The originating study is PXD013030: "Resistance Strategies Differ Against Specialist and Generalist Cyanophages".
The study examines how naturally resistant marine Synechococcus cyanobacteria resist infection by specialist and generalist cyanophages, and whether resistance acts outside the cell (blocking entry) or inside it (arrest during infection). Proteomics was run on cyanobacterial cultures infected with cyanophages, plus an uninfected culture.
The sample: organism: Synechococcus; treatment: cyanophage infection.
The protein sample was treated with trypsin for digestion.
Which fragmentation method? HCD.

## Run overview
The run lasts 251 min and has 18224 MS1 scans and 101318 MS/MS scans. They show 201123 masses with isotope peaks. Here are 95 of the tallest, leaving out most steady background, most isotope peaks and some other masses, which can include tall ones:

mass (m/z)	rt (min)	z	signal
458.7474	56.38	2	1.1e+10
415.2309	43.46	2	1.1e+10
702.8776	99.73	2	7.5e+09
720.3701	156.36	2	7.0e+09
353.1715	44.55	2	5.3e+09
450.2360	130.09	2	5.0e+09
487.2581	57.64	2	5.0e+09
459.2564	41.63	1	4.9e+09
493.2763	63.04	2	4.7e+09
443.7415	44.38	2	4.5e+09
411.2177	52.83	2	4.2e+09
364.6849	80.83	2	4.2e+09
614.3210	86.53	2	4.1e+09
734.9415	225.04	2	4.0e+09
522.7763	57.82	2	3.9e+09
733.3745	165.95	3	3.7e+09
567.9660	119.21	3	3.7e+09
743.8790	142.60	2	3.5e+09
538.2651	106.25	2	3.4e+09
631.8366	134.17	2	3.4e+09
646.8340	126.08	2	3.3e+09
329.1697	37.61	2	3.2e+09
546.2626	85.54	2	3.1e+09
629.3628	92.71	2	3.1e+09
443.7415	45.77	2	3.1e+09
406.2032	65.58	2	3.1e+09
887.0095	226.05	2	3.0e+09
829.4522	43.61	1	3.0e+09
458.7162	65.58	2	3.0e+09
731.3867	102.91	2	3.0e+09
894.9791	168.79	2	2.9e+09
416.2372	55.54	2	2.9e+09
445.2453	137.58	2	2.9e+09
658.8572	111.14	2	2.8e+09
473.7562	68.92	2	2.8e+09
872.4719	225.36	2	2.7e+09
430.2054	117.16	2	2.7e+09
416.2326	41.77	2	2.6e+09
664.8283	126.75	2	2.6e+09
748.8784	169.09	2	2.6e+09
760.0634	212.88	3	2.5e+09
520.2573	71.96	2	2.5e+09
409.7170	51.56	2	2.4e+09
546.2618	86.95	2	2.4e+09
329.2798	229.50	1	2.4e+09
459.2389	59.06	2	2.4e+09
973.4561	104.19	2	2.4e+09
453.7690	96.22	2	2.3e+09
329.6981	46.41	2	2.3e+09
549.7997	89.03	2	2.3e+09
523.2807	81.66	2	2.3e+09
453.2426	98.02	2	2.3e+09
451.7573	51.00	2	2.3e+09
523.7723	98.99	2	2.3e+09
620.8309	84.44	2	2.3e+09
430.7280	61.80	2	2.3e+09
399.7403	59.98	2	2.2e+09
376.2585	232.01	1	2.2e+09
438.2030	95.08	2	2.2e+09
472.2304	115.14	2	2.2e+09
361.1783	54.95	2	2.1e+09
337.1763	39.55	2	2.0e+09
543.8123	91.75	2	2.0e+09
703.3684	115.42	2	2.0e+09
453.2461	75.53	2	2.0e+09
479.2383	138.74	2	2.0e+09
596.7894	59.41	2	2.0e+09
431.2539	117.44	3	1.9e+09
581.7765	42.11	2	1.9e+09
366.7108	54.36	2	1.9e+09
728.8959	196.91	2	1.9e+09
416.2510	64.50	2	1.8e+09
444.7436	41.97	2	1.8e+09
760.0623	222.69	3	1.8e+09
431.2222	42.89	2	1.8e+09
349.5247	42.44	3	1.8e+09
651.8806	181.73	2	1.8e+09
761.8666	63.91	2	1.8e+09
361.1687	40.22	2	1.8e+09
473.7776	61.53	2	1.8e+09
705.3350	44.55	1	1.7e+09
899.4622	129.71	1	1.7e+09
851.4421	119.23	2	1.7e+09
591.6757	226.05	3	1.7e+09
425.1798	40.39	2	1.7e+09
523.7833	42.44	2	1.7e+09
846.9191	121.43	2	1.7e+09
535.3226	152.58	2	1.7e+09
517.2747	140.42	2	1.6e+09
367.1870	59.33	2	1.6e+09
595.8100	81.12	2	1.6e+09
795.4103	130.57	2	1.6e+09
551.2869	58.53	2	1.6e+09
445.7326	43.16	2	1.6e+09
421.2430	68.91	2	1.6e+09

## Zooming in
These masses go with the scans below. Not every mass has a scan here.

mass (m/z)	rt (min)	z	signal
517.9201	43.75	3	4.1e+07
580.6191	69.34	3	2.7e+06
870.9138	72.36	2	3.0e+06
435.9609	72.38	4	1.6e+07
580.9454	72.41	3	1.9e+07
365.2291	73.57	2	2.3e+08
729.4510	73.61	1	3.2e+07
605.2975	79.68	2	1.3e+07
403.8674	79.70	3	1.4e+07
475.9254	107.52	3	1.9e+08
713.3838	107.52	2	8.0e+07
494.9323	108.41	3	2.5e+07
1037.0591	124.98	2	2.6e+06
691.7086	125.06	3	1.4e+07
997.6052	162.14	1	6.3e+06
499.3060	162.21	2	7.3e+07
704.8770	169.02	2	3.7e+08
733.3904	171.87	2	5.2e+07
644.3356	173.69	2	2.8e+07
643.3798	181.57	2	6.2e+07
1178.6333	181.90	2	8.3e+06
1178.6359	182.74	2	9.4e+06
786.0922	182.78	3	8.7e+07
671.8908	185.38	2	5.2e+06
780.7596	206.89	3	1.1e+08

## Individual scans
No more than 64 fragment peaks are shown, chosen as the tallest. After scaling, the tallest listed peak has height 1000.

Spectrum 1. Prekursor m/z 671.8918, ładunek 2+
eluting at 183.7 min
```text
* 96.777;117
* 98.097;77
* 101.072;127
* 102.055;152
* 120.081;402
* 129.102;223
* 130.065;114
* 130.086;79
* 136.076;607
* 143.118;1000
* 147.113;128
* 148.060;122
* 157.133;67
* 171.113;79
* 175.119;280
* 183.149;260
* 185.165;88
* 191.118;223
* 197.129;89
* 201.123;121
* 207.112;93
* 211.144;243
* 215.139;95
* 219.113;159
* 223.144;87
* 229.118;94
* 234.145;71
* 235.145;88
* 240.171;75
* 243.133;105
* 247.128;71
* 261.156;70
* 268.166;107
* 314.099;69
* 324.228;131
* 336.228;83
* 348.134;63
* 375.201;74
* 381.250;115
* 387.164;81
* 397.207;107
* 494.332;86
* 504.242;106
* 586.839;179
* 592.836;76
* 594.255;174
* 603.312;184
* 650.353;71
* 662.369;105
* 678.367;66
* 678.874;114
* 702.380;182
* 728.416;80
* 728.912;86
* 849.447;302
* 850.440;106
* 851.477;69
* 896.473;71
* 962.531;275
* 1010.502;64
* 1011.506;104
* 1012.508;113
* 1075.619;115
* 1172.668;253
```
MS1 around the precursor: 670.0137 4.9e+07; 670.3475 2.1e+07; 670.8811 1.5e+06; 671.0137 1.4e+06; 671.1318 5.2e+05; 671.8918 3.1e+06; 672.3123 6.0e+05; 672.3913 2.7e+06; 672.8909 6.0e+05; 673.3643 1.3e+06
Best candidate: (+57.02)-LPILFVVENNK - 90%
Peak annotations: y1 at 147.113; y2 at 261.156; y3 at 375.201; y4 at 504.242; y5 at 603.312; y6 at 702.380; y7 at 849.447; y8 at 962.531; y9 at 1075.619; y10 at 1172.668; y10^2 at 586.839; b1 at 171.113; b2 at 268.166; b3 at 381.250; b4 at 494.332; y1-18 at 129.102; y1-17 at 130.086; a1 at 143.118; a2 at 240.171; int. PI-28 at 183.149; int. VE-28 at 201.123; int. PI at 211.144; int. VE at 229.118; int. PIL at 324.228; E immonium at 102.055; F immonium at 120.081

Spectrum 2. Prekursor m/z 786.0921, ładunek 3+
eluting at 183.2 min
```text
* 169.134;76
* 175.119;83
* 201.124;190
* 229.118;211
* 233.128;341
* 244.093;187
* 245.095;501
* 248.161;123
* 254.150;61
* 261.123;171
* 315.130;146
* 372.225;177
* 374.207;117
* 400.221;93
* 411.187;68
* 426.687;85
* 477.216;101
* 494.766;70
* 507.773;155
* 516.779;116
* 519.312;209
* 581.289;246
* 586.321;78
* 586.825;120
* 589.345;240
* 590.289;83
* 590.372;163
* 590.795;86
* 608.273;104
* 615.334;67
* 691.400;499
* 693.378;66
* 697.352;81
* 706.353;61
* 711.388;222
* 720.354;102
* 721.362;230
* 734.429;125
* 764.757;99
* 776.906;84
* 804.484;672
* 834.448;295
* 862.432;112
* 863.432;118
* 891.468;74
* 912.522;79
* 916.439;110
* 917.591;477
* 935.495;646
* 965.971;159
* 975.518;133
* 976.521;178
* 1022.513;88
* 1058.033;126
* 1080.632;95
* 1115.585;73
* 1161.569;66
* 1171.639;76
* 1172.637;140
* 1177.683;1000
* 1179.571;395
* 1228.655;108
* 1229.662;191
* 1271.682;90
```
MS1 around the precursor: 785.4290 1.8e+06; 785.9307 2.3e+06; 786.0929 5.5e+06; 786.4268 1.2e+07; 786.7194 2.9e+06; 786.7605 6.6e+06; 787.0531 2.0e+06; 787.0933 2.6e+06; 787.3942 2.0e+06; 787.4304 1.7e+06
Best candidate: no reliable match

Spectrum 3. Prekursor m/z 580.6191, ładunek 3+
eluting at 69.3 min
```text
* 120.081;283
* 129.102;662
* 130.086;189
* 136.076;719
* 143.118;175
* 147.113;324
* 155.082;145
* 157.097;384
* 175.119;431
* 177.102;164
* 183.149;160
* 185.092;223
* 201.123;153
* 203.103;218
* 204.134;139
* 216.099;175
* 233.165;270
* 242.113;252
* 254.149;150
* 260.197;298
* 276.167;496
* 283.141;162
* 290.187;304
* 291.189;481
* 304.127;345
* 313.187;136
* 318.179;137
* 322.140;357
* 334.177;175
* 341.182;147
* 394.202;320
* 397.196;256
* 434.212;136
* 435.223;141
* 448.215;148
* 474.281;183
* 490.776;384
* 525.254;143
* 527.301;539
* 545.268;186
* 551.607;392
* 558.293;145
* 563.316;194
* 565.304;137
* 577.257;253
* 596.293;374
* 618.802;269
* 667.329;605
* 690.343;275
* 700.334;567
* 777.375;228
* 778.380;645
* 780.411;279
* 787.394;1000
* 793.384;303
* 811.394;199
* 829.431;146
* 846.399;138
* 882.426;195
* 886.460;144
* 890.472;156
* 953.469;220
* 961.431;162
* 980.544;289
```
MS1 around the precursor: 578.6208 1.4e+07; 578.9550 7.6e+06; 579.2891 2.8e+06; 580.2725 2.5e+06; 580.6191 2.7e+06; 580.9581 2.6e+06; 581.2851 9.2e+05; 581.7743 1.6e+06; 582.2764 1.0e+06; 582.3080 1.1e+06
Best candidate: SPGVYFKDEQDKNGR - 99%
Peak annotations: y1 at 175.119; y4 at 474.281; y7 at 846.399; y8 at 961.431; y9^2 at 545.268; y10^2 at 618.802; y11^2 at 700.334; y13^2 at 778.380; y14^3 at 551.607; b2 at 185.092; b3 at 242.113; b4 at 341.182; a2 at 157.097; a4 at 313.187; int. PGV at 254.149; F immonium at 120.081; Y immonium at 136.076

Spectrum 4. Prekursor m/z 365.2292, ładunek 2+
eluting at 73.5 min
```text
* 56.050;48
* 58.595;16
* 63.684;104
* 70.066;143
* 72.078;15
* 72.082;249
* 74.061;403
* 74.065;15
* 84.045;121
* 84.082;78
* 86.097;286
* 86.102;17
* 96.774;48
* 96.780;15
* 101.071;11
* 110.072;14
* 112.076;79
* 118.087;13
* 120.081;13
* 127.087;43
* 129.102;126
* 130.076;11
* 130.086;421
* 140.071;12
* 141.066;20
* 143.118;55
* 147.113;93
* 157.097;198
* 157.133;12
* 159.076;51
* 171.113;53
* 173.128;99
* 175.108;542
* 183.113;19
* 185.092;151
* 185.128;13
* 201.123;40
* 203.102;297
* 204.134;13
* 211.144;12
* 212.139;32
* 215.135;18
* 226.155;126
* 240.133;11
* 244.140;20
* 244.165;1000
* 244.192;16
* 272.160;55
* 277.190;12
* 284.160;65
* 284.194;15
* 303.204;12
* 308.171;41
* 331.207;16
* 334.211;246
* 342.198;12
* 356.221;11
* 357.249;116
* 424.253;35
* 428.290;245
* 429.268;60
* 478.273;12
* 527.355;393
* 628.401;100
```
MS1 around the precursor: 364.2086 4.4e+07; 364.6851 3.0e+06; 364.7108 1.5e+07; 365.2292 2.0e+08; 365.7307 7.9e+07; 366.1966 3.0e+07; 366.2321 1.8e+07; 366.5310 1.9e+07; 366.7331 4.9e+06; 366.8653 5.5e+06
Best candidate: TTVALPK - 99%
Peak annotations: y1 at 147.113; y2 at 244.165; y3 at 357.249; y4 at 428.290; y5 at 527.355; y6 at 628.401; b2 at 203.102; y1-18 at 129.102; y1-17 at 130.086; y2-18 at 226.155; b2-18 at 185.092; b3-18 at 284.160; a1 at 74.061; a2 at 175.108; precursor-18^2 at 356.221; int. VA-28 at 143.118; int. AL-28 at 157.133; int. VA at 171.113; int. TV-28 at 173.128; int. TV-18 at 183.113; int. AL at 185.128; int. TV at 201.123; int. LP at 211.144; int. TVA at 272.160; int. VAL at 284.194; P immonium at 70.066; V immonium at 72.082; K-17 immonium at 84.082; L/I immonium at 86.097

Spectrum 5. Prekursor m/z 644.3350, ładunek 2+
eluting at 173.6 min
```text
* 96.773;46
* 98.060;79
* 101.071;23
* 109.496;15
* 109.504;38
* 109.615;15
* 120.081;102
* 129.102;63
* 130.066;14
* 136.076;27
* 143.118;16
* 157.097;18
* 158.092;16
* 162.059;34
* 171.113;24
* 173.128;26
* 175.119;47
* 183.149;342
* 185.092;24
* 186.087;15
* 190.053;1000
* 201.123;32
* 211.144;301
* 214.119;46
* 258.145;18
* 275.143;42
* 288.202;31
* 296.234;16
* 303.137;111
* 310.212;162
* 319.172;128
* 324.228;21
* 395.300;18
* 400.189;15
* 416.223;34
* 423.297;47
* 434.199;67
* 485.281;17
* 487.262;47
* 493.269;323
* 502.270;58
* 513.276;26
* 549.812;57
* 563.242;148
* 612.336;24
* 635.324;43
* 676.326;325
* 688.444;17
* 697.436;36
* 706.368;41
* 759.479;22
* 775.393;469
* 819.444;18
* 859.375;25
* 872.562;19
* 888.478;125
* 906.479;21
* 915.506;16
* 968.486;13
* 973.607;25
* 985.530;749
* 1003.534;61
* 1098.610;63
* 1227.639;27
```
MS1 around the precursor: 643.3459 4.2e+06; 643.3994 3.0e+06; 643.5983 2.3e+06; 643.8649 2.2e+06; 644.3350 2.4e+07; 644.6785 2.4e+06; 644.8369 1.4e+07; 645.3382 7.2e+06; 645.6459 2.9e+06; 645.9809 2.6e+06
Best candidate: (+42.01)-M(+15.99)IPIVVEESGR - 99%
Peak annotations: y1 at 175.119; y3 at 319.172; y6 at 676.326; y7 at 775.393; y8 at 888.478; y9 at 985.530; y9^2 at 493.269; y10 at 1098.610; y10^2 at 549.812; b1 at 190.053; b2 at 303.137; b3 at 400.189; b4 at 513.276; b5 at 612.336; y1-17 at 158.092; a1 at 162.059; a2 at 275.143; a4 at 485.281; precursor-18^2 at 635.324; int. IP-28 at 183.149; int. IP at 211.144; int. PIV at 310.212; int. IPI at 324.228; int. IPIV at 423.297

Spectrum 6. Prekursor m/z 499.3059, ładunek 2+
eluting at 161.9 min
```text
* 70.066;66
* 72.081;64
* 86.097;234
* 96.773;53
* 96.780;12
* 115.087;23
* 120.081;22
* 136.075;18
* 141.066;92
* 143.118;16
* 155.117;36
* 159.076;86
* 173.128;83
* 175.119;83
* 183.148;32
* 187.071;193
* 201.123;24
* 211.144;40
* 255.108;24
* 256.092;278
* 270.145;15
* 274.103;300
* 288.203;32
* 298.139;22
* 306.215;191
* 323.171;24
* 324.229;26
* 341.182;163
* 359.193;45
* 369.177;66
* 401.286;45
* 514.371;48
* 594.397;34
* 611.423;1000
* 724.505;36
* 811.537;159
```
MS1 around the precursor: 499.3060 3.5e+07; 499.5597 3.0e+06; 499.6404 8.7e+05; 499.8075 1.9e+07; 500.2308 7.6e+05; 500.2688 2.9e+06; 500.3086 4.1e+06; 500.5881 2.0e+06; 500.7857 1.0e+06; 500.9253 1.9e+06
Best candidate: SDALPLLLR - 95%
Peak annotations: y1 at 175.119; y2 at 288.203; y3 at 401.286; y4 at 514.371; y5 at 611.423; y5^2 at 306.215; y6 at 724.505; b3 at 274.103; y5-17 at 594.397; b3-18 at 256.092; b4-18 at 369.177; int. DA-28 at 159.076; int. LP-28 at 183.148; int. DA at 187.071; int. LP at 211.144; int. LPL at 324.229; P immonium at 70.066; L/I immonium at 86.097

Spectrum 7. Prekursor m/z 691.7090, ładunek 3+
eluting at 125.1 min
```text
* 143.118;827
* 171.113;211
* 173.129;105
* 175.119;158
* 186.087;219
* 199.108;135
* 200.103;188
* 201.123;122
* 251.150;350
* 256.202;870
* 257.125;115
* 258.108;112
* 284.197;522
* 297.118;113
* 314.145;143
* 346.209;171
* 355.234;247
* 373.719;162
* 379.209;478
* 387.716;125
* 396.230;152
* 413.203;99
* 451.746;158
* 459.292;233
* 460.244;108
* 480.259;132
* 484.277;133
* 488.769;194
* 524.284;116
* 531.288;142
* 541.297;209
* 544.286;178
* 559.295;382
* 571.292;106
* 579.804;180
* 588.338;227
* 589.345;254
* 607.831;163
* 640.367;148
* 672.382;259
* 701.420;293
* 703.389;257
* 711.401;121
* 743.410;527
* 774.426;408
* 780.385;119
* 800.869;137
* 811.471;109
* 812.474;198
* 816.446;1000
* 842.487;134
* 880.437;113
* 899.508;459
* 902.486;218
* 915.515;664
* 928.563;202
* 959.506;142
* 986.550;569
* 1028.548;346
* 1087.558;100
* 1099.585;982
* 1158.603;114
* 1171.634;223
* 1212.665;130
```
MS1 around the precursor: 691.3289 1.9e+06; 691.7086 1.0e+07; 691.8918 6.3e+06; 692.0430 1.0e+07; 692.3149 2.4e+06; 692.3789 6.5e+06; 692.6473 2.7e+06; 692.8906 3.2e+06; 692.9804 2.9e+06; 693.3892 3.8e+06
Best candidate: IHQPLGGAQGQAVDIEIQAK - 99%
Peak annotations: y3 at 346.209; y4 at 459.292; y5 at 588.338; y6 at 701.420; y7 at 816.446; y8 at 915.515; y9 at 986.550; y11 at 1171.634; b2 at 251.150; b3 at 379.209; b5 at 589.345; b7 at 703.389; b8 at 774.426; b8^2 at 387.716; b9 at 902.486; b9^2 at 451.746; b10 at 959.506; b10^2 at 480.259; b11 at 1087.558; b11^2 at 544.286; b12 at 1158.603; b12^2 at 579.804; y2-17 at 201.123; b12-17^2 at 571.292; int. LG-28 at 143.118; int. LG at 171.113; int. QG at 186.087; int. AQ at 200.103; int. GAQ at 257.125; int. QGQ at 314.145; int. IEIQ at 484.277; int. PLGGAQ at 524.284

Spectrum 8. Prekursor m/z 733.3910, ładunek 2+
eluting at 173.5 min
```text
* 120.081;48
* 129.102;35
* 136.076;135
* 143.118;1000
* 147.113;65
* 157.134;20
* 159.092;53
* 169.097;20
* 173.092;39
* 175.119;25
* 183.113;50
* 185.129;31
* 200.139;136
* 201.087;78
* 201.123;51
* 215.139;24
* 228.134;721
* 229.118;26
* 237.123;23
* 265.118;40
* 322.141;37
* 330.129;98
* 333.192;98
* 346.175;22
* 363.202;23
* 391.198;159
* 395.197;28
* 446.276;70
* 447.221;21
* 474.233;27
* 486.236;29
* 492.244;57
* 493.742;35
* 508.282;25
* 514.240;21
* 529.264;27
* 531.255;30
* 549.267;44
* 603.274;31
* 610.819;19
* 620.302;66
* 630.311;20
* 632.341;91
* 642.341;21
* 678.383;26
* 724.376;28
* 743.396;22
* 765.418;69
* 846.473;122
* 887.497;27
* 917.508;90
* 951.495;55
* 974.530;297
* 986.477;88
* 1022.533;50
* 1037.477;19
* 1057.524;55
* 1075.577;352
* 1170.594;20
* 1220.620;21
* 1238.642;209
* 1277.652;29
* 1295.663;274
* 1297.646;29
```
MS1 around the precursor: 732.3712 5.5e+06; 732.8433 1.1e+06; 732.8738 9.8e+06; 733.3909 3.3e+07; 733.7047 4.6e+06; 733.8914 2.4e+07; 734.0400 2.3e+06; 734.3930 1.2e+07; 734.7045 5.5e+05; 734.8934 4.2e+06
Best candidate: (+57.02)-LGYTAAVTGELWK - 85% / something unlisted - 15%
Peak annotations: y1 at 147.113; y2 at 333.192; y3 at 446.276; y5 at 632.341; y9 at 974.530; y10 at 1075.577; y11 at 1238.642; y12 at 1295.663; b2 at 228.134; b3 at 391.198; b4 at 492.244; y1-18 at 129.102; y11-18 at 1220.620; y11-18^2 at 610.819; y12-18 at 1277.652; b4-18 at 474.233; a1 at 143.118; a2 at 200.139; a3 at 363.202; precursor-18^2 at 724.376; int. TA at 173.092; int. VT-18 at 183.113; int. VT at 201.123; int. YT-28 at 237.123; int. YT at 265.118; int. GYT at 322.141; int. GELW at 486.236; Y immonium at 136.076; W immonium at 159.092

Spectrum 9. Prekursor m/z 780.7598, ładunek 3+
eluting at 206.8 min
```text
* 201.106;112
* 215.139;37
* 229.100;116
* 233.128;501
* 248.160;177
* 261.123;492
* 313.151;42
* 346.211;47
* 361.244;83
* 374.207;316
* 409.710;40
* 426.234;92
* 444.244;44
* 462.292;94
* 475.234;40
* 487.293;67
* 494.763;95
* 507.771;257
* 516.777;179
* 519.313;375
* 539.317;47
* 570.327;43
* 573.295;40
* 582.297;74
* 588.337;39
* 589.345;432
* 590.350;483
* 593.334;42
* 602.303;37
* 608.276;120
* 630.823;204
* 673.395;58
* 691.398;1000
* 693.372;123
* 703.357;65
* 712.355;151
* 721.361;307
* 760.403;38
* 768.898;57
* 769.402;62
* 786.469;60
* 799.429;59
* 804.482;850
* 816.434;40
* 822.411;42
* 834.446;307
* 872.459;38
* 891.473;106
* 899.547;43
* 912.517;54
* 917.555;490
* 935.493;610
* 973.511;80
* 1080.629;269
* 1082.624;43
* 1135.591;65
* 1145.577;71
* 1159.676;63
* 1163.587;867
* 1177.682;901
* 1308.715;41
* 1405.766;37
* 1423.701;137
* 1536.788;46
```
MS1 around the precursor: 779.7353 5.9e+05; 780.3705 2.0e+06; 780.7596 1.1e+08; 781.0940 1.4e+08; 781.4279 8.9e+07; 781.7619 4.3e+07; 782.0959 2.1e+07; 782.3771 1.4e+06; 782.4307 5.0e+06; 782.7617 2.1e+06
Best candidate: none found

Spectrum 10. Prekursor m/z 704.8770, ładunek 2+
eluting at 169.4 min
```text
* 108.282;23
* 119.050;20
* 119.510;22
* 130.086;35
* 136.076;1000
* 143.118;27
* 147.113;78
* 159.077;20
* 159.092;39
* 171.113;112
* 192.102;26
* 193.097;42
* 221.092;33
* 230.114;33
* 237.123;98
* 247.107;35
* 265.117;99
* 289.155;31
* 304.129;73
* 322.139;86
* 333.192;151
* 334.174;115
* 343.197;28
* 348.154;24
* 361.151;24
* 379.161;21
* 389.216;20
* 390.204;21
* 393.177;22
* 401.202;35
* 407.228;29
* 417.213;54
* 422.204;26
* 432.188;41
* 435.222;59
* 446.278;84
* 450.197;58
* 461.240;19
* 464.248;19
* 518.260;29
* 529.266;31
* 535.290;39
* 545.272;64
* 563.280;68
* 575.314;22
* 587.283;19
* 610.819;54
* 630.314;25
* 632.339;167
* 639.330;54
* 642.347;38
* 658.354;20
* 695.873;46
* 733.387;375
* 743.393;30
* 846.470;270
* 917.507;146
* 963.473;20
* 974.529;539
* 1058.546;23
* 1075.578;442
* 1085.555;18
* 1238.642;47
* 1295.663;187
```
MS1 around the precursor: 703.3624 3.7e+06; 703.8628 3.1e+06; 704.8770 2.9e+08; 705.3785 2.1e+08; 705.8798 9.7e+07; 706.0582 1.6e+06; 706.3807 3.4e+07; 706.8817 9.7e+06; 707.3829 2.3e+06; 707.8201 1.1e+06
Relative to scan 8, the neutral mass is about 57.03 Da lighter. The peaks in common include scan 8's y1, y2, y3, y5, y9, y10, y11 and y12. Moved by the same mass: scan 8's b3 to 334.174, b4 to 435.222.
Best candidate: LGYTAAVTGELWK - 99%
Peak annotations: y1 at 147.113; y2 at 333.192; y3 at 446.278; y4 at 575.314; y5 at 632.339; y6 at 733.387; y9 at 974.529; y10 at 1075.578; y11 at 1238.642; y12 at 1295.663; b2 at 171.113; b3 at 334.174; b4 at 435.222; b10 at 963.473; y1-17 at 130.086; y11-18^2 at 610.819; y12-18^2 at 639.330; b4-18 at 417.213; b7-18 at 658.354; b11-18 at 1058.546; a2 at 143.118; a4 at 407.228; precursor-18^2 at 695.873; int. TG at 159.077; int. GY-28 at 193.097; int. GY at 221.092; int. YT-28 at 237.123; int. YT-18 at 247.107; int. YT at 265.117; int. GYT-18 at 304.129; int. GYT at 322.139; int. TAAV at 343.197; int. GYTA at 393.177; int. TGEL at 401.202; Y immonium at 136.076; W immonium at 159.092

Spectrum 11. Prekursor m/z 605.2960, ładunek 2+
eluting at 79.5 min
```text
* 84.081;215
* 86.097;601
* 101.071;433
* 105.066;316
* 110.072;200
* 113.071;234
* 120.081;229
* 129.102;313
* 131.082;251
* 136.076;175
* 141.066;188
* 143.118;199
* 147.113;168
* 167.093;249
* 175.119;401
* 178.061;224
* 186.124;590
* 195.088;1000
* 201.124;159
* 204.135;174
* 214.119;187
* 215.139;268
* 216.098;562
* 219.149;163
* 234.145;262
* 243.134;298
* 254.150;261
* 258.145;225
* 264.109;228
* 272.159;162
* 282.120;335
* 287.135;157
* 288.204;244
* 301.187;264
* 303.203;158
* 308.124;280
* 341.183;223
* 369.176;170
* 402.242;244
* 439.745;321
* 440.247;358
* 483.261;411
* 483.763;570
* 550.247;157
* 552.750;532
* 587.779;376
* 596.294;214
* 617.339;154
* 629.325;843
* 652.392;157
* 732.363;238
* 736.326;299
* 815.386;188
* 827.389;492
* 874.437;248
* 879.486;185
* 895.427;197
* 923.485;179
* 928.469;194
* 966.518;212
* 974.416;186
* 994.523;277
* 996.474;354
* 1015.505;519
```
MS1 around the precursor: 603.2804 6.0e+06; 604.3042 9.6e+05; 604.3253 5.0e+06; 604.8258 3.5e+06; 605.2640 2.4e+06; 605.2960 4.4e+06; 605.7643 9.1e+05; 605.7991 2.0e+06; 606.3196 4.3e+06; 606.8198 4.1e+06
Best candidate: GHSLADPDELR - 99%
Peak annotations: y1 at 175.119; y2 at 288.204; y5 at 629.325; y7 at 815.386; y8 at 928.469; y9 at 1015.505; b2 at 195.088; b3 at 282.120; b3-18 at 264.109; a2 at 167.093; precursor-18^2 at 596.294; int. SLA-18 at 254.150; int. SLA at 272.159; L/I immonium at 86.097; H immonium at 110.072

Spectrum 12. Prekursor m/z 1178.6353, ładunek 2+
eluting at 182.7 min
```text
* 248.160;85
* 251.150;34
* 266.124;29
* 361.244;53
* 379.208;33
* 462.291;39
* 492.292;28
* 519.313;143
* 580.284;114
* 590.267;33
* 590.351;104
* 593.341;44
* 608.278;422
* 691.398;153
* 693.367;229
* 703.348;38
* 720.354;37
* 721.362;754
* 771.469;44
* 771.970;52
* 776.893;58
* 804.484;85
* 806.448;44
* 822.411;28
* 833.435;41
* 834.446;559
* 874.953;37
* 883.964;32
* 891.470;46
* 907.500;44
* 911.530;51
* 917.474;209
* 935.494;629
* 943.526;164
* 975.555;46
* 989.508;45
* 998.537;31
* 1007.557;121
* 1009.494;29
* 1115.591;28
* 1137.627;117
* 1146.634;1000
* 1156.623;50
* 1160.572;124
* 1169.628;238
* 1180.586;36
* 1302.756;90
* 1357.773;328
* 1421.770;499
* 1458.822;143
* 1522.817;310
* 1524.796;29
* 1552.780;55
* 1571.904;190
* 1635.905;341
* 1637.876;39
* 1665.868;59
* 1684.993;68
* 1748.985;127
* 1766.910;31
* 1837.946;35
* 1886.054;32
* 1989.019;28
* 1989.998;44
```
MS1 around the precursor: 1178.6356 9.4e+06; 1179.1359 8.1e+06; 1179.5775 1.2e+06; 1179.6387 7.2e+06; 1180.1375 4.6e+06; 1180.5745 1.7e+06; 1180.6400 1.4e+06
Best candidate: no confident match

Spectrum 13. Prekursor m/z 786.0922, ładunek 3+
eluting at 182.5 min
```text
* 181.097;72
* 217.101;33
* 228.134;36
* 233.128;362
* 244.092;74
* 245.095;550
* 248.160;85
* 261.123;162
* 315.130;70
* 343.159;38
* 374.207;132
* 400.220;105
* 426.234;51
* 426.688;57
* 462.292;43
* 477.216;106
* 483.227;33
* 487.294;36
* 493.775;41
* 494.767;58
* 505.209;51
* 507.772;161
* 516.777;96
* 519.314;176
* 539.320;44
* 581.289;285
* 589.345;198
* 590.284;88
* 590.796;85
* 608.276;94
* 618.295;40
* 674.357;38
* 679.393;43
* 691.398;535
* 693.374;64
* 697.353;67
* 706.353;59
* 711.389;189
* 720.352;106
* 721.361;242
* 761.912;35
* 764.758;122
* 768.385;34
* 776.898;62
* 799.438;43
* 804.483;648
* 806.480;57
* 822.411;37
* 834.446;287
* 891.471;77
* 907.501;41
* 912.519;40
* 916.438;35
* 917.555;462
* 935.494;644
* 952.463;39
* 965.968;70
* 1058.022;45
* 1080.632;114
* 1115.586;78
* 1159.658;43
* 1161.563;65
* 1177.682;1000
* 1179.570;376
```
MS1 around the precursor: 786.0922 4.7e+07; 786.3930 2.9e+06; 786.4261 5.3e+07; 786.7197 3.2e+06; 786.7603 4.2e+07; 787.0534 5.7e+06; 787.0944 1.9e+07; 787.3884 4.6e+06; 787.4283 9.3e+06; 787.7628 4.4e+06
Best candidate: unassigned

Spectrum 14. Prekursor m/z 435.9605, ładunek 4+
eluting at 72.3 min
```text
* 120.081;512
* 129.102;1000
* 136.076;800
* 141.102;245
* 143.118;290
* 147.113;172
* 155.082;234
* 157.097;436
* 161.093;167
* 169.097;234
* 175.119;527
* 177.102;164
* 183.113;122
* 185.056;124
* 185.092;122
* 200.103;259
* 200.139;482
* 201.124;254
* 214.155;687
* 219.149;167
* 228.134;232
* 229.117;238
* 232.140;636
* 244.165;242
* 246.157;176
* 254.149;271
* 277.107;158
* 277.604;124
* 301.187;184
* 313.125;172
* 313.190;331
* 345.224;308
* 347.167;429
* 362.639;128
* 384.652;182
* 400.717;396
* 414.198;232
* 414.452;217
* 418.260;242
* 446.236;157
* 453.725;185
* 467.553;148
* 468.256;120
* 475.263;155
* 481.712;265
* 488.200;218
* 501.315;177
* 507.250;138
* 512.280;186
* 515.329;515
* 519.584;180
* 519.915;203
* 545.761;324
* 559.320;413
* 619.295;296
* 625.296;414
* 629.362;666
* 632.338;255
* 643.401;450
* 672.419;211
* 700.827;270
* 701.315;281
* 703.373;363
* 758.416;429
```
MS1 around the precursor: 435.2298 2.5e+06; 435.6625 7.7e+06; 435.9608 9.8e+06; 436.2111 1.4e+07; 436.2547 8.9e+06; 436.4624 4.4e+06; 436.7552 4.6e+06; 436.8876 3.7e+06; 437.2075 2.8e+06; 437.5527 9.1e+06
Relative to scan 3, this peptide measures about 0.98 Da heavier. Shared peaks include scan 3's b2 and y1. Moved by the same mass, divided by the ion's charge: that scan's y4 to 475.263, y9^2 to 545.761, y10^2 to 619.295, y11^2 to 700.827.
Best candidate: SPGVYFKDEQDKN(+0.98)GR - 99%
Peak annotations: y1 at 175.119; y2 at 232.140; y3 at 347.167; y4 at 475.263; y8^2 at 481.712; y9^2 at 545.761; y10^2 at 619.295; y11^2 at 700.827; y11^3 at 467.553; y13^3 at 519.584; b2 at 185.092; a2 at 157.097; int. PGV at 254.149; F immonium at 120.081; Y immonium at 136.076; y13^3 iso1 at 519.915

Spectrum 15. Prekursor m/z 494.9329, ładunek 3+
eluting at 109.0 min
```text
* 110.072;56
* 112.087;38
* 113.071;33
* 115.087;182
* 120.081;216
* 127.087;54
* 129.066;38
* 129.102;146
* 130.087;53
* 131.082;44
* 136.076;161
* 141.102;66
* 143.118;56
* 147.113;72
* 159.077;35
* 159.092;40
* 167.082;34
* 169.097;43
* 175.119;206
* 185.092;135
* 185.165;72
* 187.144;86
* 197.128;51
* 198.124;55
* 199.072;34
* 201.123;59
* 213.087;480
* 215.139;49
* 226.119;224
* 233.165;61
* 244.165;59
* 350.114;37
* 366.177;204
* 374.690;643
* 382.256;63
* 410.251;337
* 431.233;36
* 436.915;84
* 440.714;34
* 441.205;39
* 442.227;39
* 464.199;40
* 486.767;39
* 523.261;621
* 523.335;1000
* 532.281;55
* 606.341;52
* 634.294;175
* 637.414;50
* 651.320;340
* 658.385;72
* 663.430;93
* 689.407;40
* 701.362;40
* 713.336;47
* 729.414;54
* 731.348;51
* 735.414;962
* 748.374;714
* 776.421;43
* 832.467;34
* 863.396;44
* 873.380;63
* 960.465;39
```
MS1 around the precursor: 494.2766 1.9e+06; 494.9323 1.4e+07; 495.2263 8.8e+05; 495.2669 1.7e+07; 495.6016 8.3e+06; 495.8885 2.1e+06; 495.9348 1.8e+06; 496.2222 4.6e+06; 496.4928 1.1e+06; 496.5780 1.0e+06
Best candidate: (+57.02)-RPVLPDPQFNSR - 70% / something unlisted - 30%
Peak annotations: y1 at 175.119; y4 at 523.261; y5 at 651.320; y6 at 748.374; y6^2 at 374.690; y7 at 863.396; b3 at 410.251; b4 at 523.335; b6 at 735.414; b7 at 832.467; y5-17 at 634.294; y6-17 at 731.348; y6-17^2 at 366.177; a3 at 382.256; int. PD-28 at 185.092; int. PV at 197.128; int. PQ-28 at 198.124; int. PD at 213.087; int. PQ at 226.119; R-17 immonium at 112.087; F immonium at 120.081

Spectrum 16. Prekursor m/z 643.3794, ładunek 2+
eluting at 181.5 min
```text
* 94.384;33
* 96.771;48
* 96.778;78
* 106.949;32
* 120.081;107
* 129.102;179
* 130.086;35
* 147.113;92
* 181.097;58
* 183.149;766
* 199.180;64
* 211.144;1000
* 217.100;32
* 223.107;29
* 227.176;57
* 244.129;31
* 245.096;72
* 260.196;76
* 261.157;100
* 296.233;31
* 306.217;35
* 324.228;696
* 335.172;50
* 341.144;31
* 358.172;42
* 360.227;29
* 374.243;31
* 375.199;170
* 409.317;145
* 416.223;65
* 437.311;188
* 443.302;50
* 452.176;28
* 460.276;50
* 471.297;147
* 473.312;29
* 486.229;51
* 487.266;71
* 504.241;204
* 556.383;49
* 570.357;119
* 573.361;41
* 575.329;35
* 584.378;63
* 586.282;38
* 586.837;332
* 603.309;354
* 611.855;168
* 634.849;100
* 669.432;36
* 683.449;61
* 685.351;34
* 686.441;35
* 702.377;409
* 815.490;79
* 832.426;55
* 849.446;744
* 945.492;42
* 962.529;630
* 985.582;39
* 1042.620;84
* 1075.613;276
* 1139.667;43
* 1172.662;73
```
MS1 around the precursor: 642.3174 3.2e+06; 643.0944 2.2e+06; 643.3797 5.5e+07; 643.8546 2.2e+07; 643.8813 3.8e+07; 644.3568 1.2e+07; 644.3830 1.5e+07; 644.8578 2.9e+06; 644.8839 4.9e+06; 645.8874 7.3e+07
Compared with scan 1, the neutral mass is about 57.02 Da lighter. The peaks in common include scan 1's y4, y5, y6, y7, y8, y9, y10 and y10^2. Shifted by that mass: scan 1's b2 to 211.144, b3 to 324.228, b4 to 437.311.
Best candidate: LPILFVVENNK - 99%
Peak annotations: y1 at 147.113; y2 at 261.157; y3 at 375.199; y4 at 504.241; y5 at 603.309; y6 at 702.377; y7 at 849.446; y8 at 962.529; y9 at 1075.613; y10 at 1172.662; y10^2 at 586.837; b2 at 211.144; b3 at 324.228; b4 at 437.311; b5 at 584.378; b6 at 683.449; y1-18 at 129.102; y1-17 at 130.086; y2-17 at 244.129; y3-17 at 358.172; y4-18 at 486.229; y5-17 at 586.282; y6-17 at 685.351; y7-17 at 832.426; y7-18^2 at 416.223; b3-18 at 306.217; a2 at 183.149; a3 at 296.233; a4 at 409.317; a5 at 556.383; int. IL-28 at 199.180; int. IL at 227.176; int. LFV at 360.227; int. ILF at 374.243; int. PILF at 471.297; int. ILFV at 473.312; int. PILFVV at 669.432; F immonium at 120.081

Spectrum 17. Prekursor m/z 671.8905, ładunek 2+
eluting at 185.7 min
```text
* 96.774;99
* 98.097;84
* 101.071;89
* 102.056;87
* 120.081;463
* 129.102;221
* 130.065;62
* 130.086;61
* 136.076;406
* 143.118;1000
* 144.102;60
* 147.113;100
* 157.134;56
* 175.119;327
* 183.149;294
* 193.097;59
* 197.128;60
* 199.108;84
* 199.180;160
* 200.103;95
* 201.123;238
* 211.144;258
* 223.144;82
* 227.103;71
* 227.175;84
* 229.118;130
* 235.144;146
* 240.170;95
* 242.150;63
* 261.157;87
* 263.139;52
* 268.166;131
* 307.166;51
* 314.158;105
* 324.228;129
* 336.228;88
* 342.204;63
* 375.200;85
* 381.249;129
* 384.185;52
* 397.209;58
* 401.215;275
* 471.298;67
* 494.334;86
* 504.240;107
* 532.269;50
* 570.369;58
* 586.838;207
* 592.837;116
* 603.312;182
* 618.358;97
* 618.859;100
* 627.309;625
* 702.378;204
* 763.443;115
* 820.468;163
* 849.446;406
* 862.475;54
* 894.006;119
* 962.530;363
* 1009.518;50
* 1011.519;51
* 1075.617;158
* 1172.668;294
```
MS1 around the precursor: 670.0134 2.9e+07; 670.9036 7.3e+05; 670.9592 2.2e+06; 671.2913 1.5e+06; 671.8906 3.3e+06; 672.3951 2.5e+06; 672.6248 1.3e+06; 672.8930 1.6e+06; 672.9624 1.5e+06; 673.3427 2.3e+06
The same precursor as scan 1, but 2 min later. Recurring here: that scan's y4, y5, y6, y7, y8, y9, y10 and y10^2.
Best candidate: (+57.02)-LPILFVVENNK - 85% / something unlisted - 15%
Peak annotations: y1 at 147.113; y2 at 261.157; y3 at 375.200; y4 at 504.240; y5 at 603.312; y6 at 702.378; y7 at 849.446; y8 at 962.530; y9 at 1075.617; y10 at 1172.668; y10^2 at 586.838; b2 at 268.166; b3 at 381.249; b4 at 494.334; y1-18 at 129.102; y1-17 at 130.086; a1 at 143.118; a2 at 240.170; int. PI-28 at 183.149; int. IL-28 at 199.180; int. VE-28 at 201.123; int. PI at 211.144; int. IL at 227.175; int. VE at 229.118; int. PIL at 324.228; int. PILF at 471.298; int. PILFV at 570.369; E immonium at 102.056; F immonium at 120.081

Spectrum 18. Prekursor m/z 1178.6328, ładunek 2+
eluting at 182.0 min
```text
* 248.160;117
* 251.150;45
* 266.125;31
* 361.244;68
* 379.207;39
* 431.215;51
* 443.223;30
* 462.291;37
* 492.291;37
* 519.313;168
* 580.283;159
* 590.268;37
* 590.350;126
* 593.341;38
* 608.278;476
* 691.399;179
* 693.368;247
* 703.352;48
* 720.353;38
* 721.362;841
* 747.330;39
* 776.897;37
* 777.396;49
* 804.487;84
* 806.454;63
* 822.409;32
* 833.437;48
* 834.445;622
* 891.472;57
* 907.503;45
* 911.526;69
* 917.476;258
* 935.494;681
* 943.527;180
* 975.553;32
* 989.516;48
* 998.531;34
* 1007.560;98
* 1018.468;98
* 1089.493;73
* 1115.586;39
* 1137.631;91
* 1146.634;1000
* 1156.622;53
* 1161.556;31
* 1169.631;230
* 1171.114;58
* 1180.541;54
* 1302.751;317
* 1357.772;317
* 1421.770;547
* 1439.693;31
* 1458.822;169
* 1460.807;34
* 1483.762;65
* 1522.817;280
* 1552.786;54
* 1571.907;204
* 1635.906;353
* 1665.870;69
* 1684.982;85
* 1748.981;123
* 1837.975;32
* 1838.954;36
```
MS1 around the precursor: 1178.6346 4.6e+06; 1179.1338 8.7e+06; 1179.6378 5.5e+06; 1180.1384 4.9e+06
Best candidate: no confident match

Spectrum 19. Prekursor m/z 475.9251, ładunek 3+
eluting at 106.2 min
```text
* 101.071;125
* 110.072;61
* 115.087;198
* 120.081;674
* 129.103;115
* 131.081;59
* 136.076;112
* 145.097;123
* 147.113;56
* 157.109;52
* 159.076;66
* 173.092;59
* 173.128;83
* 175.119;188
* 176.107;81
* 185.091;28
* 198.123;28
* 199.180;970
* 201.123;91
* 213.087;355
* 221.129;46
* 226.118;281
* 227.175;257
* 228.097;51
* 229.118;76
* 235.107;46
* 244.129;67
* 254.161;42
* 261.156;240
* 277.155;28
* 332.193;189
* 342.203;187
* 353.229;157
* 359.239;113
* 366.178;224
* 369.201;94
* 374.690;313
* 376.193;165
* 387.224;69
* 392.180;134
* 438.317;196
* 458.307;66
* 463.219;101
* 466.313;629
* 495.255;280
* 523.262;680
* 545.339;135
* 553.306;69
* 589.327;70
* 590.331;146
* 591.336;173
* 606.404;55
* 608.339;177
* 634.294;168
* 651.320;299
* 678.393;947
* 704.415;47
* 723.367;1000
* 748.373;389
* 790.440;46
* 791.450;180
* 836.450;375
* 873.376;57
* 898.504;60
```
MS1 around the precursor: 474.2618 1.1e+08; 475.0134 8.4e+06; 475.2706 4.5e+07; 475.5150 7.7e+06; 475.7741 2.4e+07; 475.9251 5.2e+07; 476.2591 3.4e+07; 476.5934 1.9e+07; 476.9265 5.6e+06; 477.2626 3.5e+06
Best candidate: RPVLPDPQFNSR - 99%
Peak annotations: y1 at 175.119; y3 at 376.193; y4 at 523.262; y5 at 651.320; y6 at 748.373; y6^2 at 374.690; b2 at 254.161; b3 at 353.229; b4 at 466.313; b6 at 678.393; y1-18 at 157.109; y5-17 at 634.294; y6-17^2 at 366.178; a4 at 438.317; Q immonium at 101.071; F immonium at 120.081

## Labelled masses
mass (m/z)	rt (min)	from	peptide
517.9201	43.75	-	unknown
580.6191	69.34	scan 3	SPGVYFKDEQDKNGR
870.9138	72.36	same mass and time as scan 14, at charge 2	SPGVYFKDEQDKN(+0.98)GR
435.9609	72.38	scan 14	SPGVYFKDEQDKN(+0.98)GR
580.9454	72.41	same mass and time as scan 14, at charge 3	SPGVYFKDEQDKN(+0.98)GR
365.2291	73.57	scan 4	TTVALPK
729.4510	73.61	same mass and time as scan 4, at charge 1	TTVALPK
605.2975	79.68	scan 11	GHSLADPDELR
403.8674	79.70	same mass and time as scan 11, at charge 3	GHSLADPDELR
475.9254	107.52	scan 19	RPVLPDPQFNSR
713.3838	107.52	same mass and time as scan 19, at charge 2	RPVLPDPQFNSR
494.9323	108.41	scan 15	(+57.02)-RPVLPDPQFNSR (uncertain)
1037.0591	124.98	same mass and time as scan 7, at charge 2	IHQPLGGAQGQAVDIEIQAK
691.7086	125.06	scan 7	IHQPLGGAQGQAVDIEIQAK
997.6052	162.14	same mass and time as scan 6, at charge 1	SDALPLLLR
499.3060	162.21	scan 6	SDALPLLLR
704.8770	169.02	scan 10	LGYTAAVTGELWK
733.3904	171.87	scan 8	(+57.02)-LGYTAAVTGELWK
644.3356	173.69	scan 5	(+42.01)-M(+15.99)IPIVVEESGR
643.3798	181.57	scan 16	LPILFVVENNK
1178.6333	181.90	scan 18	unknown
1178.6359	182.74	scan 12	unknown
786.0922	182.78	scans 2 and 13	unknown
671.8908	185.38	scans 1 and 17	(+57.02)-LPILFVVENNK
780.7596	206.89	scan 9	unknown